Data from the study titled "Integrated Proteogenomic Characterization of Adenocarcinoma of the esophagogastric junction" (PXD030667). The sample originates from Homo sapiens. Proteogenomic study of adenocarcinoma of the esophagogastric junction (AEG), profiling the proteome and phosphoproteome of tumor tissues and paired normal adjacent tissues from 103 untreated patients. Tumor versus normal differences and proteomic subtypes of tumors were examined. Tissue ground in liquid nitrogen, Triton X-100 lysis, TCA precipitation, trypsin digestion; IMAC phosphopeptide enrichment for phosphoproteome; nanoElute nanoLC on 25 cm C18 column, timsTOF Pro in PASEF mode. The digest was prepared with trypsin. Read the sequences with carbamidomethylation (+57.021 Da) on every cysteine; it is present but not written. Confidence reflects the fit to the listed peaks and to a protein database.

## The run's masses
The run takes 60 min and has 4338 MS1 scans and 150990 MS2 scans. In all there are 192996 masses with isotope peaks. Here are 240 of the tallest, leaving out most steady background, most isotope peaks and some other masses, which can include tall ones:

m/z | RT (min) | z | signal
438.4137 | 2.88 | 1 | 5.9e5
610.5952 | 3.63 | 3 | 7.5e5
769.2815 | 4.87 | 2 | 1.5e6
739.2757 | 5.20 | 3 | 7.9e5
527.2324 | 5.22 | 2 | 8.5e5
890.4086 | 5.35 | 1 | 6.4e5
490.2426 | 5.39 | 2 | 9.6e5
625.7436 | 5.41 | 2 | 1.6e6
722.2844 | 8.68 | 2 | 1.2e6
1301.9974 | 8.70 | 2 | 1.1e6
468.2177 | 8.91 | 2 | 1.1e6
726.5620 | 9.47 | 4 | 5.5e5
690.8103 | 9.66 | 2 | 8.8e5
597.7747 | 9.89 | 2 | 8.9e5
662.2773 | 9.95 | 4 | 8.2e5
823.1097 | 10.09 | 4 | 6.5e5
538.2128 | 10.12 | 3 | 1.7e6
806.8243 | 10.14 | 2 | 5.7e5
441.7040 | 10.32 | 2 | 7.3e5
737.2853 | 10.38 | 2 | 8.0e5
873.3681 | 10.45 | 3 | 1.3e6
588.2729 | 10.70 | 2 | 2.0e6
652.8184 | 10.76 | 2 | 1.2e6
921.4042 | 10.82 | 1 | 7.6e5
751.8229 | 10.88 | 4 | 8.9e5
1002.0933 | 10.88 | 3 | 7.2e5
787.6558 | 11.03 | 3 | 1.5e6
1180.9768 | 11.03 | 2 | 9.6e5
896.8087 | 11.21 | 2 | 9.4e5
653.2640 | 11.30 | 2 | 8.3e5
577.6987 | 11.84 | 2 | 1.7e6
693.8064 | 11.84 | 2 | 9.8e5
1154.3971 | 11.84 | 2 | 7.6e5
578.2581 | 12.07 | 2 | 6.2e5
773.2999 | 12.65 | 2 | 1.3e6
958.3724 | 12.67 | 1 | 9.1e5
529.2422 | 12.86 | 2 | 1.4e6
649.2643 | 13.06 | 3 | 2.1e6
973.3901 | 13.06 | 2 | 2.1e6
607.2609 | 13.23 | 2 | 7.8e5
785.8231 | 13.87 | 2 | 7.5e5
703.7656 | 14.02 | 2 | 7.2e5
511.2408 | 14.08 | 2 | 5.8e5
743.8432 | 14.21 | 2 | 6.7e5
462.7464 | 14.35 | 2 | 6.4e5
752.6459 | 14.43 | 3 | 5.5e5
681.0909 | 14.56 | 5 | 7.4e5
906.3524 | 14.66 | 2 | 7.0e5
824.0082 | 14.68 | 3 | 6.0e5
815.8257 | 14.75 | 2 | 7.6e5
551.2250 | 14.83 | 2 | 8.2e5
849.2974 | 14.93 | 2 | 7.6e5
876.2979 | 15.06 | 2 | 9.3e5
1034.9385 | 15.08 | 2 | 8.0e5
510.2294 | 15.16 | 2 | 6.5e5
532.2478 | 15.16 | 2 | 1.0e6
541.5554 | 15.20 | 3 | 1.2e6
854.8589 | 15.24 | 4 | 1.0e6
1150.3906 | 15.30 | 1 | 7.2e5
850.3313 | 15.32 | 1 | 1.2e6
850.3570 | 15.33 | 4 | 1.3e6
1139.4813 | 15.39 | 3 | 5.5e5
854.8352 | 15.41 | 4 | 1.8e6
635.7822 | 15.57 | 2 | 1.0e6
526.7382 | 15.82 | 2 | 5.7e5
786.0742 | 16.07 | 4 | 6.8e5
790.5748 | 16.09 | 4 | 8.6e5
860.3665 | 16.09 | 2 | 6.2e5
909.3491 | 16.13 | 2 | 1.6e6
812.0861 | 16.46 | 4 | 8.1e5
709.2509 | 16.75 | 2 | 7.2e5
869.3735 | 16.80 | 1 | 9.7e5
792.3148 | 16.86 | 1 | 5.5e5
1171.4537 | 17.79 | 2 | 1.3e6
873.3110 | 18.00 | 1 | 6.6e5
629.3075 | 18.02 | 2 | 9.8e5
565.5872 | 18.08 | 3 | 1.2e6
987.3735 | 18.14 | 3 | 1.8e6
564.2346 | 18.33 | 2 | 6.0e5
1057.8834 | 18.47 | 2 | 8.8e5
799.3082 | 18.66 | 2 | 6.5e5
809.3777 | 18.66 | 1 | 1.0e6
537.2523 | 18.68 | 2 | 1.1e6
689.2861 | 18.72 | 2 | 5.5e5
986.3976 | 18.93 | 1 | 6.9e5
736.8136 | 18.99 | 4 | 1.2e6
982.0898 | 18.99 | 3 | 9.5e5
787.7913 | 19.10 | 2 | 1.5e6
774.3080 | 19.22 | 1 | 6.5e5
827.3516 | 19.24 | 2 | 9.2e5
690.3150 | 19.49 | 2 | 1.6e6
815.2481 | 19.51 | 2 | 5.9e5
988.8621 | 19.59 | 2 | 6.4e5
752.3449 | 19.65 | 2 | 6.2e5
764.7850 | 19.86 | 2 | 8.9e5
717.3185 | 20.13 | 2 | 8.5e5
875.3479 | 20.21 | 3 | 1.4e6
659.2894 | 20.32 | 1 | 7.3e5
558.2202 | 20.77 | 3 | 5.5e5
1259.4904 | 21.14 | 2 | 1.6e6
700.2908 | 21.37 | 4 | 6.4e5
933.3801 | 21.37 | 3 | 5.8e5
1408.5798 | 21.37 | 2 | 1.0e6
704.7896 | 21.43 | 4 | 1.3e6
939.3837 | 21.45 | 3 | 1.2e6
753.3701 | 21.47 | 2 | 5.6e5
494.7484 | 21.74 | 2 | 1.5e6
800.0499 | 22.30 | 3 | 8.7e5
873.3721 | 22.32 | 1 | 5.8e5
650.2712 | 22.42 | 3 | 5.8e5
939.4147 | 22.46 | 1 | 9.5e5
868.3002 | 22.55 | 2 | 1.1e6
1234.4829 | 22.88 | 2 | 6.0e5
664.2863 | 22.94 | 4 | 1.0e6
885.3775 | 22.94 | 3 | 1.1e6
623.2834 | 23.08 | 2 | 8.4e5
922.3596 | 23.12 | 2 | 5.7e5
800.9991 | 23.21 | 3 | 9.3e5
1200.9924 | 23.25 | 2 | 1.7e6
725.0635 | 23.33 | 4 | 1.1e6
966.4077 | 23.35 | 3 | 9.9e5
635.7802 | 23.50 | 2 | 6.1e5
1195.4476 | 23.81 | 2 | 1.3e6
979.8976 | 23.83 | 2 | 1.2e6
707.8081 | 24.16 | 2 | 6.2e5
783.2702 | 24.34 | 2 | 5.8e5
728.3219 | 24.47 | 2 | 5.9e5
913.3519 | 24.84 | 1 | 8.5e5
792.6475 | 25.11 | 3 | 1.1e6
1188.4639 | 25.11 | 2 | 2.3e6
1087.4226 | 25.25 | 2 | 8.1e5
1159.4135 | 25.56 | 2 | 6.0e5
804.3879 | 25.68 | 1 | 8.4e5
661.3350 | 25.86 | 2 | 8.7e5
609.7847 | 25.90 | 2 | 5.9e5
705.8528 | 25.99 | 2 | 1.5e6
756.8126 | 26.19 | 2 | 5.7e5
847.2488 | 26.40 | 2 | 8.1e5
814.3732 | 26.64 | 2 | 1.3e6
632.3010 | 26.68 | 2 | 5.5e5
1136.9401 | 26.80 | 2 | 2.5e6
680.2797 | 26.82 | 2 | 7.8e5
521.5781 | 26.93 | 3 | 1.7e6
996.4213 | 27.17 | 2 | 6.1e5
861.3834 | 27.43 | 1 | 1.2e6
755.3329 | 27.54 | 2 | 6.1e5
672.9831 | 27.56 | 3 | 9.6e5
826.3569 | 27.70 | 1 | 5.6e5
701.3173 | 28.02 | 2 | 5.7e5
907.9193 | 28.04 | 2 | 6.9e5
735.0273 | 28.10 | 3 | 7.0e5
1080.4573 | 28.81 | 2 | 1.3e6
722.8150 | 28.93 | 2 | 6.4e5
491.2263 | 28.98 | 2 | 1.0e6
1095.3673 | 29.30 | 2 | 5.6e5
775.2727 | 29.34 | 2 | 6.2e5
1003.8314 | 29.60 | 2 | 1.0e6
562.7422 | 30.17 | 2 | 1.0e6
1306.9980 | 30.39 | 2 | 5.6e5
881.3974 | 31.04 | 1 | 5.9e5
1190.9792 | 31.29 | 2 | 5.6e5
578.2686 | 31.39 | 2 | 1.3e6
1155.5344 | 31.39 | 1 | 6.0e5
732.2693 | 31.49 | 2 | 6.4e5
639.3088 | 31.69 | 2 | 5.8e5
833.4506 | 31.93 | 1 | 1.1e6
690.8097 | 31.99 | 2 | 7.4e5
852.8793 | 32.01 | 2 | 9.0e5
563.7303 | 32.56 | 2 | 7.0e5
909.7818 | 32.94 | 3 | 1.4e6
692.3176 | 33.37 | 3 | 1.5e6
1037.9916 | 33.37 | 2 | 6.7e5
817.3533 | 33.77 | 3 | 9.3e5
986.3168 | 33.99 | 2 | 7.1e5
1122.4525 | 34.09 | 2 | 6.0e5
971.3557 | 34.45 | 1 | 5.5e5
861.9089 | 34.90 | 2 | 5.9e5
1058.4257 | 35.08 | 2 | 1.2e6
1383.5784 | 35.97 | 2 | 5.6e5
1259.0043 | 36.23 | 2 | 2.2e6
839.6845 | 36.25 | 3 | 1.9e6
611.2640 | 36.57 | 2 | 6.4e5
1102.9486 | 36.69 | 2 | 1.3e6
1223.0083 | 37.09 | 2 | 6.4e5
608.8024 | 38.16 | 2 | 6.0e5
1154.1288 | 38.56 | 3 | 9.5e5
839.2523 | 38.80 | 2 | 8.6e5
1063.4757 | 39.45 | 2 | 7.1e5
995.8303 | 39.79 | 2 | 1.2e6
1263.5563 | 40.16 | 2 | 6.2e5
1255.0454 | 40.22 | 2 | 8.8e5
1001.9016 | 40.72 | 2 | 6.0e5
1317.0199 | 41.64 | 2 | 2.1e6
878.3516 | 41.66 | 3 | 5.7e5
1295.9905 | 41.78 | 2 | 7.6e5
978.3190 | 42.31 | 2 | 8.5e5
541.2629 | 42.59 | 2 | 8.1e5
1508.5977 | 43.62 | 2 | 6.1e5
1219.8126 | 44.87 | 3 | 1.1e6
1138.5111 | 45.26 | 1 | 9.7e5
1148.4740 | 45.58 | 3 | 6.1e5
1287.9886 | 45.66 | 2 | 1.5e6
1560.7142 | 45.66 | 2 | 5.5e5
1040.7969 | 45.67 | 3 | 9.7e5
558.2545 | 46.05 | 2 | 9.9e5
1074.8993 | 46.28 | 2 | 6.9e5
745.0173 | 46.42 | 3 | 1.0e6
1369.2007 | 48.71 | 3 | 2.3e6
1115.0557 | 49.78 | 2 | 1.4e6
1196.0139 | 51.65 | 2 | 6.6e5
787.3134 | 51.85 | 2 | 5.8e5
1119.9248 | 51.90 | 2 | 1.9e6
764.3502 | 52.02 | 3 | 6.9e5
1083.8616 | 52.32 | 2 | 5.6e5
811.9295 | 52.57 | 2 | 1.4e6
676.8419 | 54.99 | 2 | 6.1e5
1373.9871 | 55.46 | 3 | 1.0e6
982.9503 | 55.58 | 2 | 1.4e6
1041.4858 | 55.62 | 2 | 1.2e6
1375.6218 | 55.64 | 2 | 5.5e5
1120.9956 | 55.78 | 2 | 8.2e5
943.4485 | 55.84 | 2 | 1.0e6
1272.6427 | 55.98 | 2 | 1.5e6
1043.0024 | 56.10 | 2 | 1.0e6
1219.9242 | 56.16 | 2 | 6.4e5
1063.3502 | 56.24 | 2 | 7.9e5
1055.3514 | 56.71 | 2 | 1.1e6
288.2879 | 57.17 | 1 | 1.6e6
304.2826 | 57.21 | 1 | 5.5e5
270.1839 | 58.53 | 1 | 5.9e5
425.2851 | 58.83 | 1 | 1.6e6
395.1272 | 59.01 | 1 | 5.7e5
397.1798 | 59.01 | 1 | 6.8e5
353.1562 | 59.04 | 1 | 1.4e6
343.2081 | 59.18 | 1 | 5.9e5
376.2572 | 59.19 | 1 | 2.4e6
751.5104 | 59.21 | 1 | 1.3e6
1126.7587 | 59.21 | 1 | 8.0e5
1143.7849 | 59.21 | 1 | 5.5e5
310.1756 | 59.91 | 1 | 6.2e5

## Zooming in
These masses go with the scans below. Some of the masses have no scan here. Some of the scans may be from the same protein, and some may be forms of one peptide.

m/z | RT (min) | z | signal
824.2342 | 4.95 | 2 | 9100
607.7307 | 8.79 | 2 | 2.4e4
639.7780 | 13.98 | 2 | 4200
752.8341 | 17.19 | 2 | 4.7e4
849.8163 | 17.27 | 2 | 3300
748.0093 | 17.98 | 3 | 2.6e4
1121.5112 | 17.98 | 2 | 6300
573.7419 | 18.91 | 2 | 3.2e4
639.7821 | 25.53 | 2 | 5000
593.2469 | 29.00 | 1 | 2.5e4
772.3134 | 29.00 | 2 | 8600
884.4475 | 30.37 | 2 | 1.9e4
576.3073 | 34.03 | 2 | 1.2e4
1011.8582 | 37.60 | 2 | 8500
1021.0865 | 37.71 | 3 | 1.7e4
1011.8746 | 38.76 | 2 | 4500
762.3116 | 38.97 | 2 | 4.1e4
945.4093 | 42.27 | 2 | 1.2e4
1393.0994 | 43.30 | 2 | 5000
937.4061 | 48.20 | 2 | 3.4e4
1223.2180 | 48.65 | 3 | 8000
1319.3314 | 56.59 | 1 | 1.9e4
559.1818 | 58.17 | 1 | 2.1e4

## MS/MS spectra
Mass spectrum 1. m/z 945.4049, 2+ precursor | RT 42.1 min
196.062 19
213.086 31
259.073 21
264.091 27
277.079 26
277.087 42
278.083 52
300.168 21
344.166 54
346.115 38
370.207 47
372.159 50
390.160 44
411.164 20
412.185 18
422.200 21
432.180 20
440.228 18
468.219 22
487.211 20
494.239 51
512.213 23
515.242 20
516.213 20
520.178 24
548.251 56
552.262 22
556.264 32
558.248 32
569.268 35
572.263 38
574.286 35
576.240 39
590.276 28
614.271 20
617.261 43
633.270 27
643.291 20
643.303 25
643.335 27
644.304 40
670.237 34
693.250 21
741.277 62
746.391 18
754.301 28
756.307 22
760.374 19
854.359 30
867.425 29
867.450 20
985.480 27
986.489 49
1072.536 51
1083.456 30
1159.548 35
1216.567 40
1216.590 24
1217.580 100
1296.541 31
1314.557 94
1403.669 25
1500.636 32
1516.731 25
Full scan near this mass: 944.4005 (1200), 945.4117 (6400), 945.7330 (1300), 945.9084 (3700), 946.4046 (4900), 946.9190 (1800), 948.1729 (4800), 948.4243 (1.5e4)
Peaks accounted for: y3 +S[+79.9663]PK at 411.16, y6 +SDG at 670.24, y7 +A at 741.28, y8 +L at 854.36, y10 +TQ at 1083.46, y13 +GSS at 1314.56, y14 +W at 1500.64, b2 +EM[+15.9949] at 277.09, b4 +LW at 576.24, b5 +G at 633.27, y4-H3PO4 at 370.21, y6-H3PO4 at 572.26, y7-H3PO4 at 643.30, y10-H3PO4 at 985.48, y11-H3PO4 at 1072.54, y12-H3PO4 at 1159.55, y13-H3PO4 at 1216.59, y13-H2O at 1296.54, b2-CH4SO at 213.09, b2-H2O at 259.07, b3-H2O at 372.16, b4-H2O at 558.25, b5-CH4SO at 569.27, a4 at 548.25
Top hit: EM[+15.9949]LWGSSTQLASDGS[+79.9663]PK
Probability: 99%

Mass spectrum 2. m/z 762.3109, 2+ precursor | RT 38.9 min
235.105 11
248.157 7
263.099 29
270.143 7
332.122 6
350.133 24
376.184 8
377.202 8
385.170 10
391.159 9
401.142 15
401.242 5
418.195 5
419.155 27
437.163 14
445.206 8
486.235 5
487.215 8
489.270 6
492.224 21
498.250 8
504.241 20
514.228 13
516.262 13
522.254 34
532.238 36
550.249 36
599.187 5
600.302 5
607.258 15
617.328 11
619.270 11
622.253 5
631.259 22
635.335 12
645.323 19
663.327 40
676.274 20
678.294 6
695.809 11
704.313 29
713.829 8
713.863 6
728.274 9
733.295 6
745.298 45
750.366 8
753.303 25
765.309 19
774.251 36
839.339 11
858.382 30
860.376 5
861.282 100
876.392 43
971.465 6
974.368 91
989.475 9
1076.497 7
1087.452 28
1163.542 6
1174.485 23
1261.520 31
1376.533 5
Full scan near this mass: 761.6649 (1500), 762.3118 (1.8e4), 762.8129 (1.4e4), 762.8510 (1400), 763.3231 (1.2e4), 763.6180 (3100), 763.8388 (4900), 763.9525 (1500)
Peaks accounted for: y2 +TK at 248.16, y3 +E at 377.20, y4 +D at 492.22, y5 +D at 607.26, y6 +S[+79.9663] at 774.25, y7 +S at 861.28, y8 +L at 974.37, y9 +L at 1087.45, y10 +S at 1174.49, y11 +S at 1261.52, y11^2 at 631.26, y12 +D at 1376.53, b2 +FD at 263.10, b3 +S at 350.13, b4 +S at 437.16, b5 +L at 550.25, b6 +L at 663.33, b7 +S at 750.37, y6-H3PO4 at 676.27, y8-H3PO4 at 876.39, y9-H3PO4 at 989.48, y10-H3PO4 at 1076.50, y11-H3PO4 at 1163.54, y11-H2O^2 at 622.25, b3-H2O at 332.12, b4-H2O at 419.16, b5-H2O at 532.24, b6-H2O at 645.32, a2 at 235.11, a5 at 522.25, a6 at 635.34, precursor-H2O^2 at 753.30
Top hit: FDSSLLSS[+79.9663]DDETK
Probability: 99%

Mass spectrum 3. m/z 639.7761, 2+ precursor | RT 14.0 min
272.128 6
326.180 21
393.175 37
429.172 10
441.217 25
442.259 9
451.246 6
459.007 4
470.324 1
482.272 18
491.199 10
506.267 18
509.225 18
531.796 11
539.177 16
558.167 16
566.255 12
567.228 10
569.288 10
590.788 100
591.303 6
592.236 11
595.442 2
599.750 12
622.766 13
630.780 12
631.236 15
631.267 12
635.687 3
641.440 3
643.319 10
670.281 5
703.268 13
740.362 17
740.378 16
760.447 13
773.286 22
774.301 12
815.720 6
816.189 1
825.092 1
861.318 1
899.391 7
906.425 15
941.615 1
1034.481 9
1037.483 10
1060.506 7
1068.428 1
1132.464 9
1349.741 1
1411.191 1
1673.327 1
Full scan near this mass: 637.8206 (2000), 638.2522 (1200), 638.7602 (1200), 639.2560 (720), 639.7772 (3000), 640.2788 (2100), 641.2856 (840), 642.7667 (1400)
Peaks accounted for: y3 +MDK at 393.18, y4 +L at 506.27, y5 +H at 643.32, y6 +P at 740.38, b4 at 539.18, b6 +PH at 773.29, b9 +LMD at 1132.46, y9-NH3^2 at 567.23, b3-H3PO4 at 326.18, b4-H3PO4 at 441.22, b9-H3PO4 at 1034.48, precursor-H3PO4^2 at 590.79, precursor-H2O^2 at 630.78, precursor-NH3^2 at 631.27
Top hit: KQS[+79.9663]DPHLMDK
Probability: 99%

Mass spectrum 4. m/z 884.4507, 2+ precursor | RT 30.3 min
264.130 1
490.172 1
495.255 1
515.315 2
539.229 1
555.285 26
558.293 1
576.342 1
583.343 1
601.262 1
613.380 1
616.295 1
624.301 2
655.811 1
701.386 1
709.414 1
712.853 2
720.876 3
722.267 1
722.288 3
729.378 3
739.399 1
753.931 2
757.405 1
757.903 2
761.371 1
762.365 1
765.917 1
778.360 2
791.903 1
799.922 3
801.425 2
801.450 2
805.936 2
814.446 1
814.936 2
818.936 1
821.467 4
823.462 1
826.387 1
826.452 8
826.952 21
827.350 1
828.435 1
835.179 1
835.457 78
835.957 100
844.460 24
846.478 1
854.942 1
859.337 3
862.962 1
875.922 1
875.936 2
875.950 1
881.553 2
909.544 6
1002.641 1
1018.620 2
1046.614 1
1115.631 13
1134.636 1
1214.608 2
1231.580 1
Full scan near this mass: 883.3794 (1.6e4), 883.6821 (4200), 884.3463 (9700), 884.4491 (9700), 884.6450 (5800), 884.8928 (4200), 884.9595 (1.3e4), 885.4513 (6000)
Peaks accounted for: y5 at 555.29, y6 +S[+79.9663] at 722.29, y7 +H at 859.34, y13^2 at 778.36, b8 at 909.54, b9 +H at 1046.61, y6-H3PO4 at 624.30, y7-H3PO4 at 761.37, y11-H3PO4 at 1231.58, y11-H3PO4^2 at 616.30, y13-H3PO4^2 at 729.38, y14-NH3^2 at 826.39, b10-H3PO4 at 1115.63, a8 at 881.55, precursor-H3PO4^2 at 835.46, precursor-NH3^2 at 875.94, precursor-H3PO4^2 M+1 at 835.96
Top hit: VLLLEANRHS[+79.9663]PGPER
Probability: 90%

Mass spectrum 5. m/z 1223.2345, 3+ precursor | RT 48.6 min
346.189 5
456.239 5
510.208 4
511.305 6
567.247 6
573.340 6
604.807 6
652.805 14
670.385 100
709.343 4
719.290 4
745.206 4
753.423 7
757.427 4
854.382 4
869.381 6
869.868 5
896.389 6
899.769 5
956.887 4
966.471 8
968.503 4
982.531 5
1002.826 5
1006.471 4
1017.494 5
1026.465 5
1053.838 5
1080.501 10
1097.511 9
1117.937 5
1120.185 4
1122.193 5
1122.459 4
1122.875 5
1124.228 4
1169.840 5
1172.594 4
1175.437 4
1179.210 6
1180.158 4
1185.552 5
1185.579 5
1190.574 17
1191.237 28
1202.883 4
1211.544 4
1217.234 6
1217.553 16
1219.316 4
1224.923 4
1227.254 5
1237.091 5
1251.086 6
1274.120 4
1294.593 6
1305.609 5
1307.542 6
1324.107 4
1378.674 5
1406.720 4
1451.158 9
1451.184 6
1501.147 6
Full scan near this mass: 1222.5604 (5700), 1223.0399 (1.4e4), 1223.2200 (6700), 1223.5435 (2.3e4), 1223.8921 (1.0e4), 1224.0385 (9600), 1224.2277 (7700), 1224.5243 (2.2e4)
Peaks accounted for: y5 at 573.34, y6 +P at 670.39, y10 at 1080.50, y12^2 +HS at 652.81, y13^2 +L at 709.34, y24^2 at 1274.12, y33^3 at 1120.19, b6 at 567.25, b14 at 1307.54, b18^2 at 869.38, b25^2 at 1251.09, b26^2 +S at 1294.59, y7-H3PO4 at 753.42, y9-NH3 at 1006.47, y10-H3PO4 at 982.53, y14-H3PO4 at 1406.72, b19-NH3^2 at 896.39, precursor-H3PO4^3 at 1190.57, precursor-H2O^3 at 1217.23, precursor-NH3^3 at 1217.55
Top hit: [-17.0265]-QPTAEGSGSDAHSVESLTAQNLSLHSGTAT[+79.9663]PPLTSR
Probability: 85%
Runners-up: something unlisted [15%]

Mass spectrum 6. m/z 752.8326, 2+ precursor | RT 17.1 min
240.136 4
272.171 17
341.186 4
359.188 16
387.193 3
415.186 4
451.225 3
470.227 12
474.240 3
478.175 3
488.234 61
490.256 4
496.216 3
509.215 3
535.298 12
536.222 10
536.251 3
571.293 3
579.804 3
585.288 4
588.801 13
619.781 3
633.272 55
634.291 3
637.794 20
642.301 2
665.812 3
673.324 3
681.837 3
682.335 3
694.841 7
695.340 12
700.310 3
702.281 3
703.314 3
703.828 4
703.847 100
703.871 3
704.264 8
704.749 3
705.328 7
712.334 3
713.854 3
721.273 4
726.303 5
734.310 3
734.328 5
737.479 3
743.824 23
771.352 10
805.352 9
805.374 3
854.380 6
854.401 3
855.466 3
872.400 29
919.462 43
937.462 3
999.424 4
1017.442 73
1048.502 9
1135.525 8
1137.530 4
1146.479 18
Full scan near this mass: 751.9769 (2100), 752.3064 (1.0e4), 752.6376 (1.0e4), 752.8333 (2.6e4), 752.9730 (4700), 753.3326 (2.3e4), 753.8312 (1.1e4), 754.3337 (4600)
Peaks accounted for: y2 +PR at 272.17, y4 +PS[+79.9663] at 536.22, y5 +P at 633.27, y6 +T at 734.33, y7 +A at 805.35, y9 +PD at 1017.44, y9^2 at 509.22, y10 +E at 1146.48, y11^2 +K at 637.79, b3 +TEK at 359.19, b4 +E at 488.23, b5 +P at 585.29, b6 +D at 700.31, b7 +A at 771.35, b8 +T at 872.40, y5-H3PO4 at 535.30, y9-H3PO4 at 919.46, y9-H2O at 999.42, y11-H3PO4^2 at 588.80, b3-H2O at 341.19, b4-H2O at 470.23, b8-H2O at 854.38, b10-H2O at 1048.50, b11-H3PO4 at 1135.53, precursor-H3PO4^2 at 703.85, precursor-H2O^2 at 743.82
Top hit: TEKEPDATPPS[+79.9663]PR
Probability: 99%

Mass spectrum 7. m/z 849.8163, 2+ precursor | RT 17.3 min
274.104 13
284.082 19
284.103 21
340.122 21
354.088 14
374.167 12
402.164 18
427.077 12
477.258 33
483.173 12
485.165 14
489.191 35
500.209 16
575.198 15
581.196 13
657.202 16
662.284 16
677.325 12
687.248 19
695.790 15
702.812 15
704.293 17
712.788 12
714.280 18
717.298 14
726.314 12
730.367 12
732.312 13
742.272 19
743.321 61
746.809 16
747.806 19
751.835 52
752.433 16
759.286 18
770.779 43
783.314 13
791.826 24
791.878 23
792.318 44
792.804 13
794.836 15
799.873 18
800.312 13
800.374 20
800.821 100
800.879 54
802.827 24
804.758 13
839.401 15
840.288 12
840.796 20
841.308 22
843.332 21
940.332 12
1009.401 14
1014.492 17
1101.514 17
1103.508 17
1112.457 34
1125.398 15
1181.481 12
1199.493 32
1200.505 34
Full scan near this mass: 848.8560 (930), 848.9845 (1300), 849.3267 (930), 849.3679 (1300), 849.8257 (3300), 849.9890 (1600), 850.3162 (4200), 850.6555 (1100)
Peaks accounted for: y5 at 477.26, y7 +S[+79.9663]D at 759.29, y14^2 at 770.78, b4 at 402.16, b5 +S at 489.19, b9 at 940.33, y7-NH3 at 742.27, y11-H3PO4 at 1112.46, y12-H3PO4 at 1199.49, a4 at 374.17, precursor-H3PO4^2 at 800.82, precursor-H2O^2 at 840.80, precursor-NH3^2 at 841.31, y12-H3PO4 M+1 at 1200.51
Top hit: TGNESGS[+79.9663]NLS[+79.9663]DSGSVK
Probability: 55%
Runners-up: TGNESGS[+79.9663]NLSDS[+79.9663]GSVK [15%]; TGNESGS[+79.9663]NLSDSGS[+79.9663]VK [10%]; something unlisted [20%]
The fragments leave the site open.

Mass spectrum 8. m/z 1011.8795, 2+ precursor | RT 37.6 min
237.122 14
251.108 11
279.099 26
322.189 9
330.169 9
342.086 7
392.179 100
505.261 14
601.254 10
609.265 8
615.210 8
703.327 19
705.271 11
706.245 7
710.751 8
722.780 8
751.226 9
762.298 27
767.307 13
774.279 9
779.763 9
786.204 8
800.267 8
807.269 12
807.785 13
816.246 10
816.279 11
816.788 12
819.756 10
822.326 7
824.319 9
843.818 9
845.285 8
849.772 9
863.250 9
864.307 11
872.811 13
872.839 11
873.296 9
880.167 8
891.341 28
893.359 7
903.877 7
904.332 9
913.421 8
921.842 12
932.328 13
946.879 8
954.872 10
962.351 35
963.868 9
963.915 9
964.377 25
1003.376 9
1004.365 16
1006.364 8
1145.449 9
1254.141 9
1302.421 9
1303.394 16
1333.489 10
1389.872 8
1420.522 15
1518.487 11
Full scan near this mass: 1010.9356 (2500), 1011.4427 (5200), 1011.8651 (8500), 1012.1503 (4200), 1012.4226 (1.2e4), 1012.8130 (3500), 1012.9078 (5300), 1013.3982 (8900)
Peaks accounted for: y6 at 705.27, y7 +G at 762.30, y8 +E at 891.34, y9 +D at 1006.36, y11 +S[+79.9663]E at 1302.42, y13 +SE at 1518.49, y14^2 +L at 816.28, y15^2 +L at 872.84, b2 +DY at 279.10, b3 +L at 392.18, b4 +L at 505.26, y12-H3PO4 at 1333.49, y13-H3PO4 at 1420.52, y13-H3PO4^2 at 710.75, y13-NH3^2 at 751.23, y14-H3PO4^2 at 767.31, y14-H2O^2 at 807.27, y14-NH3^2 at 807.79, y15-NH3^2 at 864.31, b6-H2O at 703.33, precursor-NH3^2 at 1003.38
Top hit: DYLLSES[+79.9663]EDEGDNDGER
Probability: 85%
Runners-up: DYLLS[+79.9663]ESEDEGDNDGER [10%]
The fragments leave the site open.

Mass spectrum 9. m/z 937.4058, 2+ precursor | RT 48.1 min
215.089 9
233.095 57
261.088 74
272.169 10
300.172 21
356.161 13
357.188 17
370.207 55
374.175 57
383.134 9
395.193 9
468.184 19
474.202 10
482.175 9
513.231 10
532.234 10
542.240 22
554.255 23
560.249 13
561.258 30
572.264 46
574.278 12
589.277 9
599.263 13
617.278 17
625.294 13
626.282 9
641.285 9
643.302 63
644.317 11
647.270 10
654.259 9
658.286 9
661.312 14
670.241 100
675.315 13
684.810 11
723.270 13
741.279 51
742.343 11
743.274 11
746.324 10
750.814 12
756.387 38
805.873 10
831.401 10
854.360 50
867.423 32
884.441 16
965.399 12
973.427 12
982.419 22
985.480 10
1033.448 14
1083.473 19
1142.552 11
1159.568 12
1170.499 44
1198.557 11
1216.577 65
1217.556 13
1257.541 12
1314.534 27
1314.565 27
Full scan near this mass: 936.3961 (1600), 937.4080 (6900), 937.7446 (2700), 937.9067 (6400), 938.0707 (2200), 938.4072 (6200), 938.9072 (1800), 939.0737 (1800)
Compared with scan 1, this peptide measures about 16.00 Da lighter. Shared peaks include scan 1's y6, y7, y8, y10 and y13. Shifted by that mass: scan 1's b2 to 261.09, b4 to 560.25, b5 to 617.28.
Peaks accounted for: y4 at 468.18, y6 +SD at 670.24, y7 +A at 741.28, y8 +L at 854.36, y9 +Q at 982.42, y10 +T at 1083.47, y10^2 at 542.24, y11 +S at 1170.50, y12 +S at 1257.54, y13 +G at 1314.57, y14^2 +W at 750.81, b2 +EM at 261.09, b3 +L at 374.18, b4 +W at 560.25, b5 +G at 617.28, y4-H3PO4 at 370.21, y6-H3PO4 at 572.26, y7-H3PO4 at 643.30, y7-H2O at 723.27, y8-H3PO4 at 756.39, y9-H3PO4 at 884.44, y9-NH3 at 965.40, y10-H3PO4 at 985.48, y12-H3PO4 at 1159.57, y13-H3PO4 at 1216.58, b3-H2O at 356.16, b5-H2O at 599.26, a2 at 233.10, a5 at 589.28, int(LW) at 300.17, int(LWG) at 357.19
Top hit: EMLWGSSTQLASDGS[+79.9663]PK
Probability: 99%

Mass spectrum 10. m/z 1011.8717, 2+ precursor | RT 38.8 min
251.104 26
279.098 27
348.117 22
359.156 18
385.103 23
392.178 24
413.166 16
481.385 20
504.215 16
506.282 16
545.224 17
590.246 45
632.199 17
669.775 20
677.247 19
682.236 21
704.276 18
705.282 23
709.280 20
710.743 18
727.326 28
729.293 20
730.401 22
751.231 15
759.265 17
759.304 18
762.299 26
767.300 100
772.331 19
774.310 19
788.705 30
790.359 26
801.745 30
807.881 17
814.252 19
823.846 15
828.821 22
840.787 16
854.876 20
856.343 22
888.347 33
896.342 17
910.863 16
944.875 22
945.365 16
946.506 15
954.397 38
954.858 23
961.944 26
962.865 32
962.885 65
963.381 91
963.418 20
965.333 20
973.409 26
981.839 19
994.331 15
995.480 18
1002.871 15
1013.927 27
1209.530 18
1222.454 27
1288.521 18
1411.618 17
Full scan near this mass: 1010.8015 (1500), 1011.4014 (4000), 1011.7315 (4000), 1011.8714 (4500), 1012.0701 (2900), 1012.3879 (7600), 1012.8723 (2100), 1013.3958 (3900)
Same precursor as scan 8. A modification may sit on another residue here, which would move the fragments between the two sites. Shared peaks include that scan's b2, b3, y6 and y7.
Peaks accounted for: y5 at 590.25, y6 +D at 705.28, y7 +G at 762.30, y11 at 1222.45, b2 +DY at 279.10, b3 +L at 392.18, b7 at 888.35, y13-NH3^2 at 751.23, y14-H3PO4^2 at 767.30, y15-H3PO4^2 at 823.85, y16-H2O^2 at 945.37, b7-H3PO4 at 790.36, a2 at 251.10, precursor-H3PO4^2 at 962.89, precursor-H2O^2 at 1002.87, precursor-H3PO4^2 M+1 at 963.38
Top hit: DYLLS[+79.9663]ESEDEGDNDGER
Probability: 85%
Runners-up: something unlisted [15%]

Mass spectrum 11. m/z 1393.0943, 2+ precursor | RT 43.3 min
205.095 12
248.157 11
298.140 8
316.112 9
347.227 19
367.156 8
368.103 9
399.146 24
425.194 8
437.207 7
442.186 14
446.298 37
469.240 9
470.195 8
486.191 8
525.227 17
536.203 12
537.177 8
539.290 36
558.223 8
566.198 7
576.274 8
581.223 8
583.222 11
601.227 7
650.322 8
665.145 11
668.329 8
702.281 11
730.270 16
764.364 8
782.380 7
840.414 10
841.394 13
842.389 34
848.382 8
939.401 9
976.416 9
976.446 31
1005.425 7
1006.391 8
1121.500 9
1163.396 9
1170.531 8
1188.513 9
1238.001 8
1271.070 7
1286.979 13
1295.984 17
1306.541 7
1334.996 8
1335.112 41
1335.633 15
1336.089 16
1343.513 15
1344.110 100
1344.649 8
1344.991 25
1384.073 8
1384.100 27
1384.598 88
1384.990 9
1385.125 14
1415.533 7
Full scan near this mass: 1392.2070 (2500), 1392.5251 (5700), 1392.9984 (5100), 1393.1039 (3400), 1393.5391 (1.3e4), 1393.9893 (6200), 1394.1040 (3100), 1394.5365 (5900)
Peaks accounted for: y5 at 576.27, y8 +GNT at 848.38, y9 +Q at 976.45, y11 +PD at 1188.51, y24^2 at 1271.07, y11-H2O at 1170.53, b4-H2O at 470.20, b8-H2O at 840.41, b8-NH3 at 841.39, precursor-H3PO4^2 at 1344.11, precursor-H2O^2 at 1384.10, precursor-NH3^2 at 1384.60
Top hit: EDSRGSLIPEGAT[+79.9663]GFPDQGNTGENTR
Probability: 25%
Runners-up: EDSRGS[+79.9663]LIPEGATGFPDQGNTGENTR [20%]; EDS[+79.9663]RGSLIPEGATGFPDQGNTGENTR [15%]; something unlisted [40%]
The fragments leave the site open.

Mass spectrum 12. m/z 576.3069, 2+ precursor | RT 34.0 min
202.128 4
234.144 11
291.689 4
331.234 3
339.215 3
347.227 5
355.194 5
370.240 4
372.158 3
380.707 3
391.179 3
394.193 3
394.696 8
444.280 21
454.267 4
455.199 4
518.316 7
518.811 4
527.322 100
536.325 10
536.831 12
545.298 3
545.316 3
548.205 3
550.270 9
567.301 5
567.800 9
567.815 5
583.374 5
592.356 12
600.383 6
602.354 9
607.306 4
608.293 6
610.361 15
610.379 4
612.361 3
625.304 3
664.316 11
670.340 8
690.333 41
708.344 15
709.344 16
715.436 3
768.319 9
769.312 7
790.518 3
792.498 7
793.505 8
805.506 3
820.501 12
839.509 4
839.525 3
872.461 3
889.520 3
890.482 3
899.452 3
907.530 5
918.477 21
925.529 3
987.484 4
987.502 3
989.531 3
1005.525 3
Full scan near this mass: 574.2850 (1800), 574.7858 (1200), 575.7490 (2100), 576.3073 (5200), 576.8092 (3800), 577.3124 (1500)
Peaks accounted for: y2 +SK at 234.14, y3 +L at 347.23, y4 +P at 444.28, y6 +GT at 602.35, y7 +L at 715.44, b4 at 550.27, b5 +G at 607.31, b6 +T at 708.34, b8 +PL at 918.48, b9 +S at 1005.53, b3-H3PO4 at 339.22, b6-H3PO4 at 610.36, b6-H2O at 690.33, b7-H2O^2 at 394.19, b7-NH3^2 at 394.70, b8-H3PO4 at 820.50, b9-H3PO4 at 907.53, b9-H2O at 987.50, b9-H3PO4^2 at 454.27, a8 at 890.48, precursor-H3PO4^2 at 527.32, precursor-H2O^2 at 567.30, precursor-NH3^2 at 567.80
Top hit: RS[+79.9663]ILGTPLSK
Probability: 99%

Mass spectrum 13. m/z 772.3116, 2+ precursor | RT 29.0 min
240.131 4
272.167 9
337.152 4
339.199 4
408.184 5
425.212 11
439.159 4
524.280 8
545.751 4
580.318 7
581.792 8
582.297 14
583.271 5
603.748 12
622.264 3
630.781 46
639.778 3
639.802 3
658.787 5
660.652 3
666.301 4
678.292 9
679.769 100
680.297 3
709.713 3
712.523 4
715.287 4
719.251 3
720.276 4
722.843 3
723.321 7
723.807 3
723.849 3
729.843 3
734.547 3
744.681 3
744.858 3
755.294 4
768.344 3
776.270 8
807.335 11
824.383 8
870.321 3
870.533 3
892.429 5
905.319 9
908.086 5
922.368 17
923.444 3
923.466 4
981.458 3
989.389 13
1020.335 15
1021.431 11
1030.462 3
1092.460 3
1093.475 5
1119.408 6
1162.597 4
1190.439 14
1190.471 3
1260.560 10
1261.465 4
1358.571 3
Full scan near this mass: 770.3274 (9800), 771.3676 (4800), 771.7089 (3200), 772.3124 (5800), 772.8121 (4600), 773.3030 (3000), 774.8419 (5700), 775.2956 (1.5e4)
Peaks accounted for: y2 +PR at 272.17, y5 +S[+79.9663]IS[+79.9663] at 719.25, y6 +G at 776.27, y7 +E at 905.32, y8 +D at 1020.34, y9 +V at 1119.41, y10 +A at 1190.44, y11 +A at 1261.47, y12^2 +P at 679.77, y13^2 +A at 715.29, b5 at 425.21, b6 +V at 524.28, b8 +DE at 768.34, y6-H3PO4 at 678.29, y7-H3PO4 at 807.34, y8-H3PO4 at 922.37, y9-H3PO4 at 1021.43, y10-H3PO4 at 1092.46, y12-H3PO4 at 1260.56, y12-H3PO4^2 at 630.78, y13-H3PO4^2 at 666.30, b4-NH3 at 337.15, b5-NH3 at 408.18, precursor-H3PO4^2 at 723.32, int(APA) at 240.13, int(PAAV) at 339.20, int(PAAVDE) at 583.27
Top hit: NAPAAVDEGS[+79.9663]IS[+79.9663]PR
Probability: 99%

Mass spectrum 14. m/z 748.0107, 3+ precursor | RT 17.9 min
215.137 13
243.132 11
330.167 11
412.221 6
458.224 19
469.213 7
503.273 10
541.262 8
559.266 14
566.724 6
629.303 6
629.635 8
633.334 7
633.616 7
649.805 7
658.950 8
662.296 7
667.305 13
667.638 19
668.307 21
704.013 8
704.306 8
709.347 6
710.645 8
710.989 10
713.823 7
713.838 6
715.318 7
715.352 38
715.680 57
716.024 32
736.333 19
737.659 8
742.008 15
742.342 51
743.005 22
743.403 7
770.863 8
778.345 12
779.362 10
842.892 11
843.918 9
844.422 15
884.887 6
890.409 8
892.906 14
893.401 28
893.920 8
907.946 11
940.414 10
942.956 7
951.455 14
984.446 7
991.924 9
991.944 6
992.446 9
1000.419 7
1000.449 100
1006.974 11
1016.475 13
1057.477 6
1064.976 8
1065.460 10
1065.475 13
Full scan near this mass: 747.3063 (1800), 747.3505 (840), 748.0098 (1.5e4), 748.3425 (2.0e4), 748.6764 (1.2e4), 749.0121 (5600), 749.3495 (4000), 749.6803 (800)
Peaks accounted for: y4 at 503.27, y11^2 at 713.84, y12^2 +E at 778.35, y14^2 +TQ at 892.91, y16^2 +SQ at 1000.45, y16^3 at 667.31, y17^2 +E at 1064.98, b2 +IE at 243.13, b3 +S at 330.17, b4 +Q at 458.22, b5 +T at 559.27, y6-NH3 at 743.40, y14-H3PO4^2 at 843.92, y15-H3PO4^2 at 907.95, y16-H3PO4^2 at 951.46, y16-NH3^2 at 991.94, b5-H2O at 541.26, b11-NH3^2 at 649.81, a2 at 215.14, precursor-H3PO4^3 at 715.35, precursor-H2O^3 at 742.01, precursor-NH3^3 at 742.34, y16^3 M+1 at 667.64, precursor-H3PO4^3 M+1 at 715.68, y14-H3PO4^2 M+1 at 844.42, y14^2 M+1 at 893.40, y16-NH3^2 M+1 at 992.45, y17^2 M+1 at 1065.48
Top hit: IESQTQEEVRDS[+79.9663]KENIEK
Probability: 90%

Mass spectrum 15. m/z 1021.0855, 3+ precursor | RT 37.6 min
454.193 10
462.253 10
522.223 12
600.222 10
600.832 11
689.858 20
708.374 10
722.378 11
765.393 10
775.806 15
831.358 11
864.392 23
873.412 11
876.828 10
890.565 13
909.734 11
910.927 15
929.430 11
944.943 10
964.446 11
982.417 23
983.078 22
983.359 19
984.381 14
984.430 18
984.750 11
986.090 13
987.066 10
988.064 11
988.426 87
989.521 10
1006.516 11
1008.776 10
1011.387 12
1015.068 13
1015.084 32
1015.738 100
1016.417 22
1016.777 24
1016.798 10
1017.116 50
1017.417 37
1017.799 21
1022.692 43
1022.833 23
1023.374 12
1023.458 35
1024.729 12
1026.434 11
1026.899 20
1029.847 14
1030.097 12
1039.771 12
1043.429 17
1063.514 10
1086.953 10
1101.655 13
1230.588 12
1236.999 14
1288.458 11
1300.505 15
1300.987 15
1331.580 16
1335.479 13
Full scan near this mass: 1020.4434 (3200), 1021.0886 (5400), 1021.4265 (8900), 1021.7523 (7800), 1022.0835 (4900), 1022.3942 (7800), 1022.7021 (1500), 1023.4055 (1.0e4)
Peaks accounted for: y11 at 1335.48, y14^2 +CEK at 876.83, y21^2 at 1300.51, b4 at 462.25, b6 +VF at 708.37, b17^2 at 1043.43, b18^2 +S at 1086.95, precursor-H3PO4^3 at 988.43, precursor-H2O^3 at 1015.08
Top hit: IPNHVFEIDEDCEKDEDSS[+79.9663]SLCSQK
Probability: 35%
Runners-up: IPNHVFEIDEDCEKDEDSSS[+79.9663]LCSQK [30%]; IPNHVFEIDEDCEKDEDSSSLCS[+79.9663]QK [15%]; IPNHVFEIDEDCEKDEDS[+79.9663]SSLCSQK [10%]
The fragments leave the site open.

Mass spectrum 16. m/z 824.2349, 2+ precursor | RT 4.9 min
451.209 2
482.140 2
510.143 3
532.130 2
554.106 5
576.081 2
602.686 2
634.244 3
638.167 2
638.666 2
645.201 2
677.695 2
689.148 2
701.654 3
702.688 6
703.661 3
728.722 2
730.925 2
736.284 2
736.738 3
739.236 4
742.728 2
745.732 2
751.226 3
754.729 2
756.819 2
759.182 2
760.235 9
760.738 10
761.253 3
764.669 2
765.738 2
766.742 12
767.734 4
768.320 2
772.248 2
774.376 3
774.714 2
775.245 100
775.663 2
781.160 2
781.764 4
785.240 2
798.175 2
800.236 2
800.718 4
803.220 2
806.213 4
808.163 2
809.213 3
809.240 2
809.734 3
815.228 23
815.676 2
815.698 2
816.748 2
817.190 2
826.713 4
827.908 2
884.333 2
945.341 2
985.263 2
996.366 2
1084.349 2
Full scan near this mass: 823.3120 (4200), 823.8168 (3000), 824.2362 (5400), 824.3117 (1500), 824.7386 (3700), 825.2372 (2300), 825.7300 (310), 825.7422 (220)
Peaks accounted for: none made
Top hit: no reliable match

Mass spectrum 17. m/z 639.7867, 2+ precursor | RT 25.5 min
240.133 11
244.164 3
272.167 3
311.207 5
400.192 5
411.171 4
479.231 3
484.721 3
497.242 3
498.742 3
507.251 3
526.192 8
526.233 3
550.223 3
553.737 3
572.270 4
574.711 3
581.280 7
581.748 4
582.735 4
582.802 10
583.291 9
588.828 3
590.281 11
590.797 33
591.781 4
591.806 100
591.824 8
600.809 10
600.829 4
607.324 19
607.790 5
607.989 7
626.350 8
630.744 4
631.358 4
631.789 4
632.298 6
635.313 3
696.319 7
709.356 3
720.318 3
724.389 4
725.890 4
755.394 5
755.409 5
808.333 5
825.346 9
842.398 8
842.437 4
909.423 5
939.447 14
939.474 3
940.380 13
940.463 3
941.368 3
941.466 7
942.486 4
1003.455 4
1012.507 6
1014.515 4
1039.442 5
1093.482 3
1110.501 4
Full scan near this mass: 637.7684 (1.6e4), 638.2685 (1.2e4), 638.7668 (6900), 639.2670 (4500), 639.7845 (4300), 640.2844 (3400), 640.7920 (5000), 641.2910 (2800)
Peaks accounted for: y2 +PR at 272.17, y6 at 696.32, y7 +E at 825.35, y8 +D at 940.38, y9 +V at 1039.44, y10 +A at 1110.50, b3 +PAA at 240.13, y7-NH3 at 808.33, y8-H3PO4 at 842.40, y9-H3PO4 at 941.47, y10-H3PO4 at 1012.51, b10-H3PO4 at 909.42, precursor-H3PO4^2 at 590.80
Top hit: PAAVDEGSIS[+79.9663]PR
Probability: 75%
Runners-up: PAAVDEGS[+79.9663]ISPR [25%]
The fragments leave the site open.

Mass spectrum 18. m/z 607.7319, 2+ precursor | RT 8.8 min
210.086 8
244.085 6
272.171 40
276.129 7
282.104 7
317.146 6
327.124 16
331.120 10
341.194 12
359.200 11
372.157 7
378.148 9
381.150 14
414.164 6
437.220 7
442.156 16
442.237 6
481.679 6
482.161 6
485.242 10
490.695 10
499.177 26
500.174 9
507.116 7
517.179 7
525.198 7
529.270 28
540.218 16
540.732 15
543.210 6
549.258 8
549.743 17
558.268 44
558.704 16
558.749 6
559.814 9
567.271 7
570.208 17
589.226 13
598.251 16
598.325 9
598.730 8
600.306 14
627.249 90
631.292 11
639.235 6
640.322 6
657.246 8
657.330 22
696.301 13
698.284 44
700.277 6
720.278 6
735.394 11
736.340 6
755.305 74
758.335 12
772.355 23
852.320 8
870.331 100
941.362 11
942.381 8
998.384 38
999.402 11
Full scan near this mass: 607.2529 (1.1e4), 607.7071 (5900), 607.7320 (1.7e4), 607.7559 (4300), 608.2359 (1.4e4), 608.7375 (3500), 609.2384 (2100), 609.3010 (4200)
Peaks accounted for: y2 +PR at 272.17, y4 +TS[+79.9663] at 540.22, y5 +S at 627.25, y6 +A at 698.28, y7 +G at 755.31, y8 +D at 870.33, y9 +A at 941.36, y10 +G at 998.38, y11^2 +S at 543.21, b6 at 517.18, y3-H3PO4 at 341.19, y4-H3PO4 at 442.24, y5-H3PO4 at 529.27, y6-H3PO4 at 600.31, y7-H3PO4 at 657.33, y8-H3PO4 at 772.36, y8-H2O at 852.32, y10-H2O^2 at 490.70, b4-H2O at 327.12, b5-H2O at 442.16, b6-H2O at 499.18, b7-H2O at 570.21, b8-H2O at 657.25, b11-H3PO4 at 942.38, precursor-H3PO4^2 at 558.75, precursor-H2O^2 at 598.73, int(GAST) at 317.15, int(SGAD) at 331.12
Top hit: ESGADGASTS[+79.9663]PR
Probability: 95%
Runners-up: ESGADGAST[+79.9663]SPR [5%]
The fragments leave the site open.

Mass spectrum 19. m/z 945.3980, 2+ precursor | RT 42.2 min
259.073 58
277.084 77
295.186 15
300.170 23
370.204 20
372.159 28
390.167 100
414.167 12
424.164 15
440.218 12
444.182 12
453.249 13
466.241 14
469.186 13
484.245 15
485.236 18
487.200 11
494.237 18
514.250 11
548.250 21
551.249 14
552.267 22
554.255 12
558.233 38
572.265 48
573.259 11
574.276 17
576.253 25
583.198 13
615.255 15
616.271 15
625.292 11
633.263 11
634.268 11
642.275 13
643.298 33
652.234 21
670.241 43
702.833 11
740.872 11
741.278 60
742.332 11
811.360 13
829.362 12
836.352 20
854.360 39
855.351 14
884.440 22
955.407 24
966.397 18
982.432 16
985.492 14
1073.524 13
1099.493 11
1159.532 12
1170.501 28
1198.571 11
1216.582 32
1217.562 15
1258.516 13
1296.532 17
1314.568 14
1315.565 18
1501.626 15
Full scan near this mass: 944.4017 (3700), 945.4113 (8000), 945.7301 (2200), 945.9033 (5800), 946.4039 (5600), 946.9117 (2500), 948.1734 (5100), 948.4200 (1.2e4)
Same precursor as scan 1 and at about the same time. Recurring here: scan 1's b2, b4, b5, y6, y7, y8 and y13.
Peaks accounted for: y6 at 670.24, y7 +A at 741.28, y8 +L at 854.36, y9 +Q at 982.43, y11 +ST at 1170.50, y13 +GS at 1314.57, b2 +EM[+15.9949] at 277.08, b3 +L at 390.17, b4 +W at 576.25, b5 +G at 633.26, y4-H3PO4 at 370.20, y5-H3PO4 at 485.24, y6-H3PO4 at 572.27, y6-H2O at 652.23, y7-H3PO4 at 643.30, y8-H2O at 836.35, y9-H3PO4 at 884.44, y10-H3PO4 at 985.49, y13-H3PO4 at 1216.58, y13-H2O at 1296.53, b2-H2O at 259.07, b3-H2O at 372.16, b4-H2O at 558.23, b5-H2O at 615.26, a4 at 548.25, int(LW) at 300.17, y13 M+1 at 1315.57
Top hit: EM[+15.9949]LWGSSTQLASDGS[+79.9663]PK
Probability: 99%

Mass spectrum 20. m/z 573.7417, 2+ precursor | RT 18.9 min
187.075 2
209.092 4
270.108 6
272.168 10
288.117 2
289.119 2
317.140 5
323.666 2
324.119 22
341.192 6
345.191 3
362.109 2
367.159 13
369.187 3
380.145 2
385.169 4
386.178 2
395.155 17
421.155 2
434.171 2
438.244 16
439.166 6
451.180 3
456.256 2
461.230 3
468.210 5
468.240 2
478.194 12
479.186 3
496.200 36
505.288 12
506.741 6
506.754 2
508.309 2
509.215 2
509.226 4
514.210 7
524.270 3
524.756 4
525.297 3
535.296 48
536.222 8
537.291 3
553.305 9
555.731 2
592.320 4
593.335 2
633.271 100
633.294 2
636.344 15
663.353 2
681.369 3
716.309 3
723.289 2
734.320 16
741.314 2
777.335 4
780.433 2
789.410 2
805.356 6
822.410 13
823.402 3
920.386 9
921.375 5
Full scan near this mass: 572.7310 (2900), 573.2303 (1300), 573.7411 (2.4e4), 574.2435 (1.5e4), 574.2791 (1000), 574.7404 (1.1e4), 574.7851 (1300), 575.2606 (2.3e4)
Relative to scan 6, this peptide measures about 358.18 Da lighter. The peaks in common include scan 6's y2, y4, y5, y6, y7 and y9^2. Moved by the same mass: scan 6's b8 to 514.21 (b5 here).
Peaks accounted for: y2 +PR at 272.17, y3 +S[+79.9663] at 439.17, y4 +P at 536.22, y5 +P at 633.27, y5^2 at 317.14, y6 +T at 734.32, y7 +A at 805.36, y8 +D at 920.39, y9^2 +P at 509.23, b5 at 514.21, y3-H3PO4 at 341.19, y3-H2O at 421.16, y4-H3PO4 at 438.24, y5-H3PO4 at 535.30, y6-H3PO4 at 636.34, y6-H2O at 716.31, y8-H3PO4 at 822.41, b2-H2O at 209.09, b3-H2O at 324.12, b4-H2O at 395.16, b5-H2O at 496.20, b8-H3PO4 at 777.34, precursor-H3PO4^2 at 524.76, int(DAT-H2O) at 270.11, int(DAT) at 288.12, int(PPS[+79.9663]) at 362.11, int(PDAT) at 385.17
Top hit: EPDATPPS[+79.9663]PR
Probability: 99%

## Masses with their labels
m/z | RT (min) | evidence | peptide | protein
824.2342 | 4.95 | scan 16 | no label | -
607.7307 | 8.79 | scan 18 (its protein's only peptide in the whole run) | ESGADGASTS[+79.9663]PR (site uncertain) | TADA3 (rests on one peptide)
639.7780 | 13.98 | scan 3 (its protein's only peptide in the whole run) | KQS[+79.9663]DPHLMDK | SLC4A8 (rests on one peptide)
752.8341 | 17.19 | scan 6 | TEKEPDATPPS[+79.9663]PR | ERCC5
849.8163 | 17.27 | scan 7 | TGNESGS[+79.9663]NLS[+79.9663]DSGSVK (site uncertain) | CLIP2
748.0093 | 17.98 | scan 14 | IESQTQEEVRDS[+79.9663]KENIEK | SCG2
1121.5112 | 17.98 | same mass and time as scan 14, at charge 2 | IESQTQEEVRDS[+79.9663]KENIEK | SCG2
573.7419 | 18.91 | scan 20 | EPDATPPS[+79.9663]PR | ERCC5
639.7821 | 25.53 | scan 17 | PAAVDEGSIS[+79.9663]PR (site uncertain) | ERCC5
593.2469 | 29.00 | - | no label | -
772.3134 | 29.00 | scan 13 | NAPAAVDEGS[+79.9663]IS[+79.9663]PR | ERCC5
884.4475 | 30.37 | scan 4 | VLLLEANRHS[+79.9663]PGPER | CLIP2
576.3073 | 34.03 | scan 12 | RS[+79.9663]ILGTPLSK | MTMR10
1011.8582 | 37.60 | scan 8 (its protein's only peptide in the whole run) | DYLLSES[+79.9663]EDEGDNDGER (site uncertain) | UTP14A (rests on one peptide)
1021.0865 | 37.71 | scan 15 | IPNHVFEIDEDCEKDEDSS[+79.9663]SLCSQK (site uncertain) | DOCK11
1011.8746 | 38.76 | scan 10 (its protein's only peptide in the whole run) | DYLLS[+79.9663]ESEDEGDNDGER | UTP14A (rests on one peptide)
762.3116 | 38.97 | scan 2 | FDSSLLSS[+79.9663]DDETK | ERCC5
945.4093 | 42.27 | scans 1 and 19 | EM[+15.9949]LWGSSTQLASDGS[+79.9663]PK | DOCK11
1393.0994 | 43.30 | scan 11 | EDSRGSLIPEGAT[+79.9663]GFPDQGNTGENTR (only a guess) | DOCK11, if the peptide is right
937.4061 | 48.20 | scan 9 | EMLWGSSTQLASDGS[+79.9663]PK | DOCK11
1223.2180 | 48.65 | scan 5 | [-17.0265]-QPTAEGSGSDAHSVESLTAQNLSLHSGTAT[+79.9663]PPLTSR | CLIP2
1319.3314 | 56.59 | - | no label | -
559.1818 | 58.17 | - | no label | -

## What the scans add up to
- Scans 1, 9, 15 and 19: 2 peptides of Dedicator of cytokinesis protein 11 (DOCK11, Q5JSL3). These scans cover residues 139-163 and 426-442 of its 2073 residues. Scan 11 may belong here too.
- Scans 2, 6, 13, 17 and 20: 5 peptides of DNA excision repair protein ERCC-5 (ERCC5, P28715). These scans cover residues 331-343, 373-386 and 556-568 of its 1186 residues.
- Scans 4, 5 and 7: 3 peptides of CAP-Gly domain-containing linker protein 2 (CLIP2, Q9UDT6). These scans cover residues 148-183, 198-213 and 914-928 of its 1046 residues.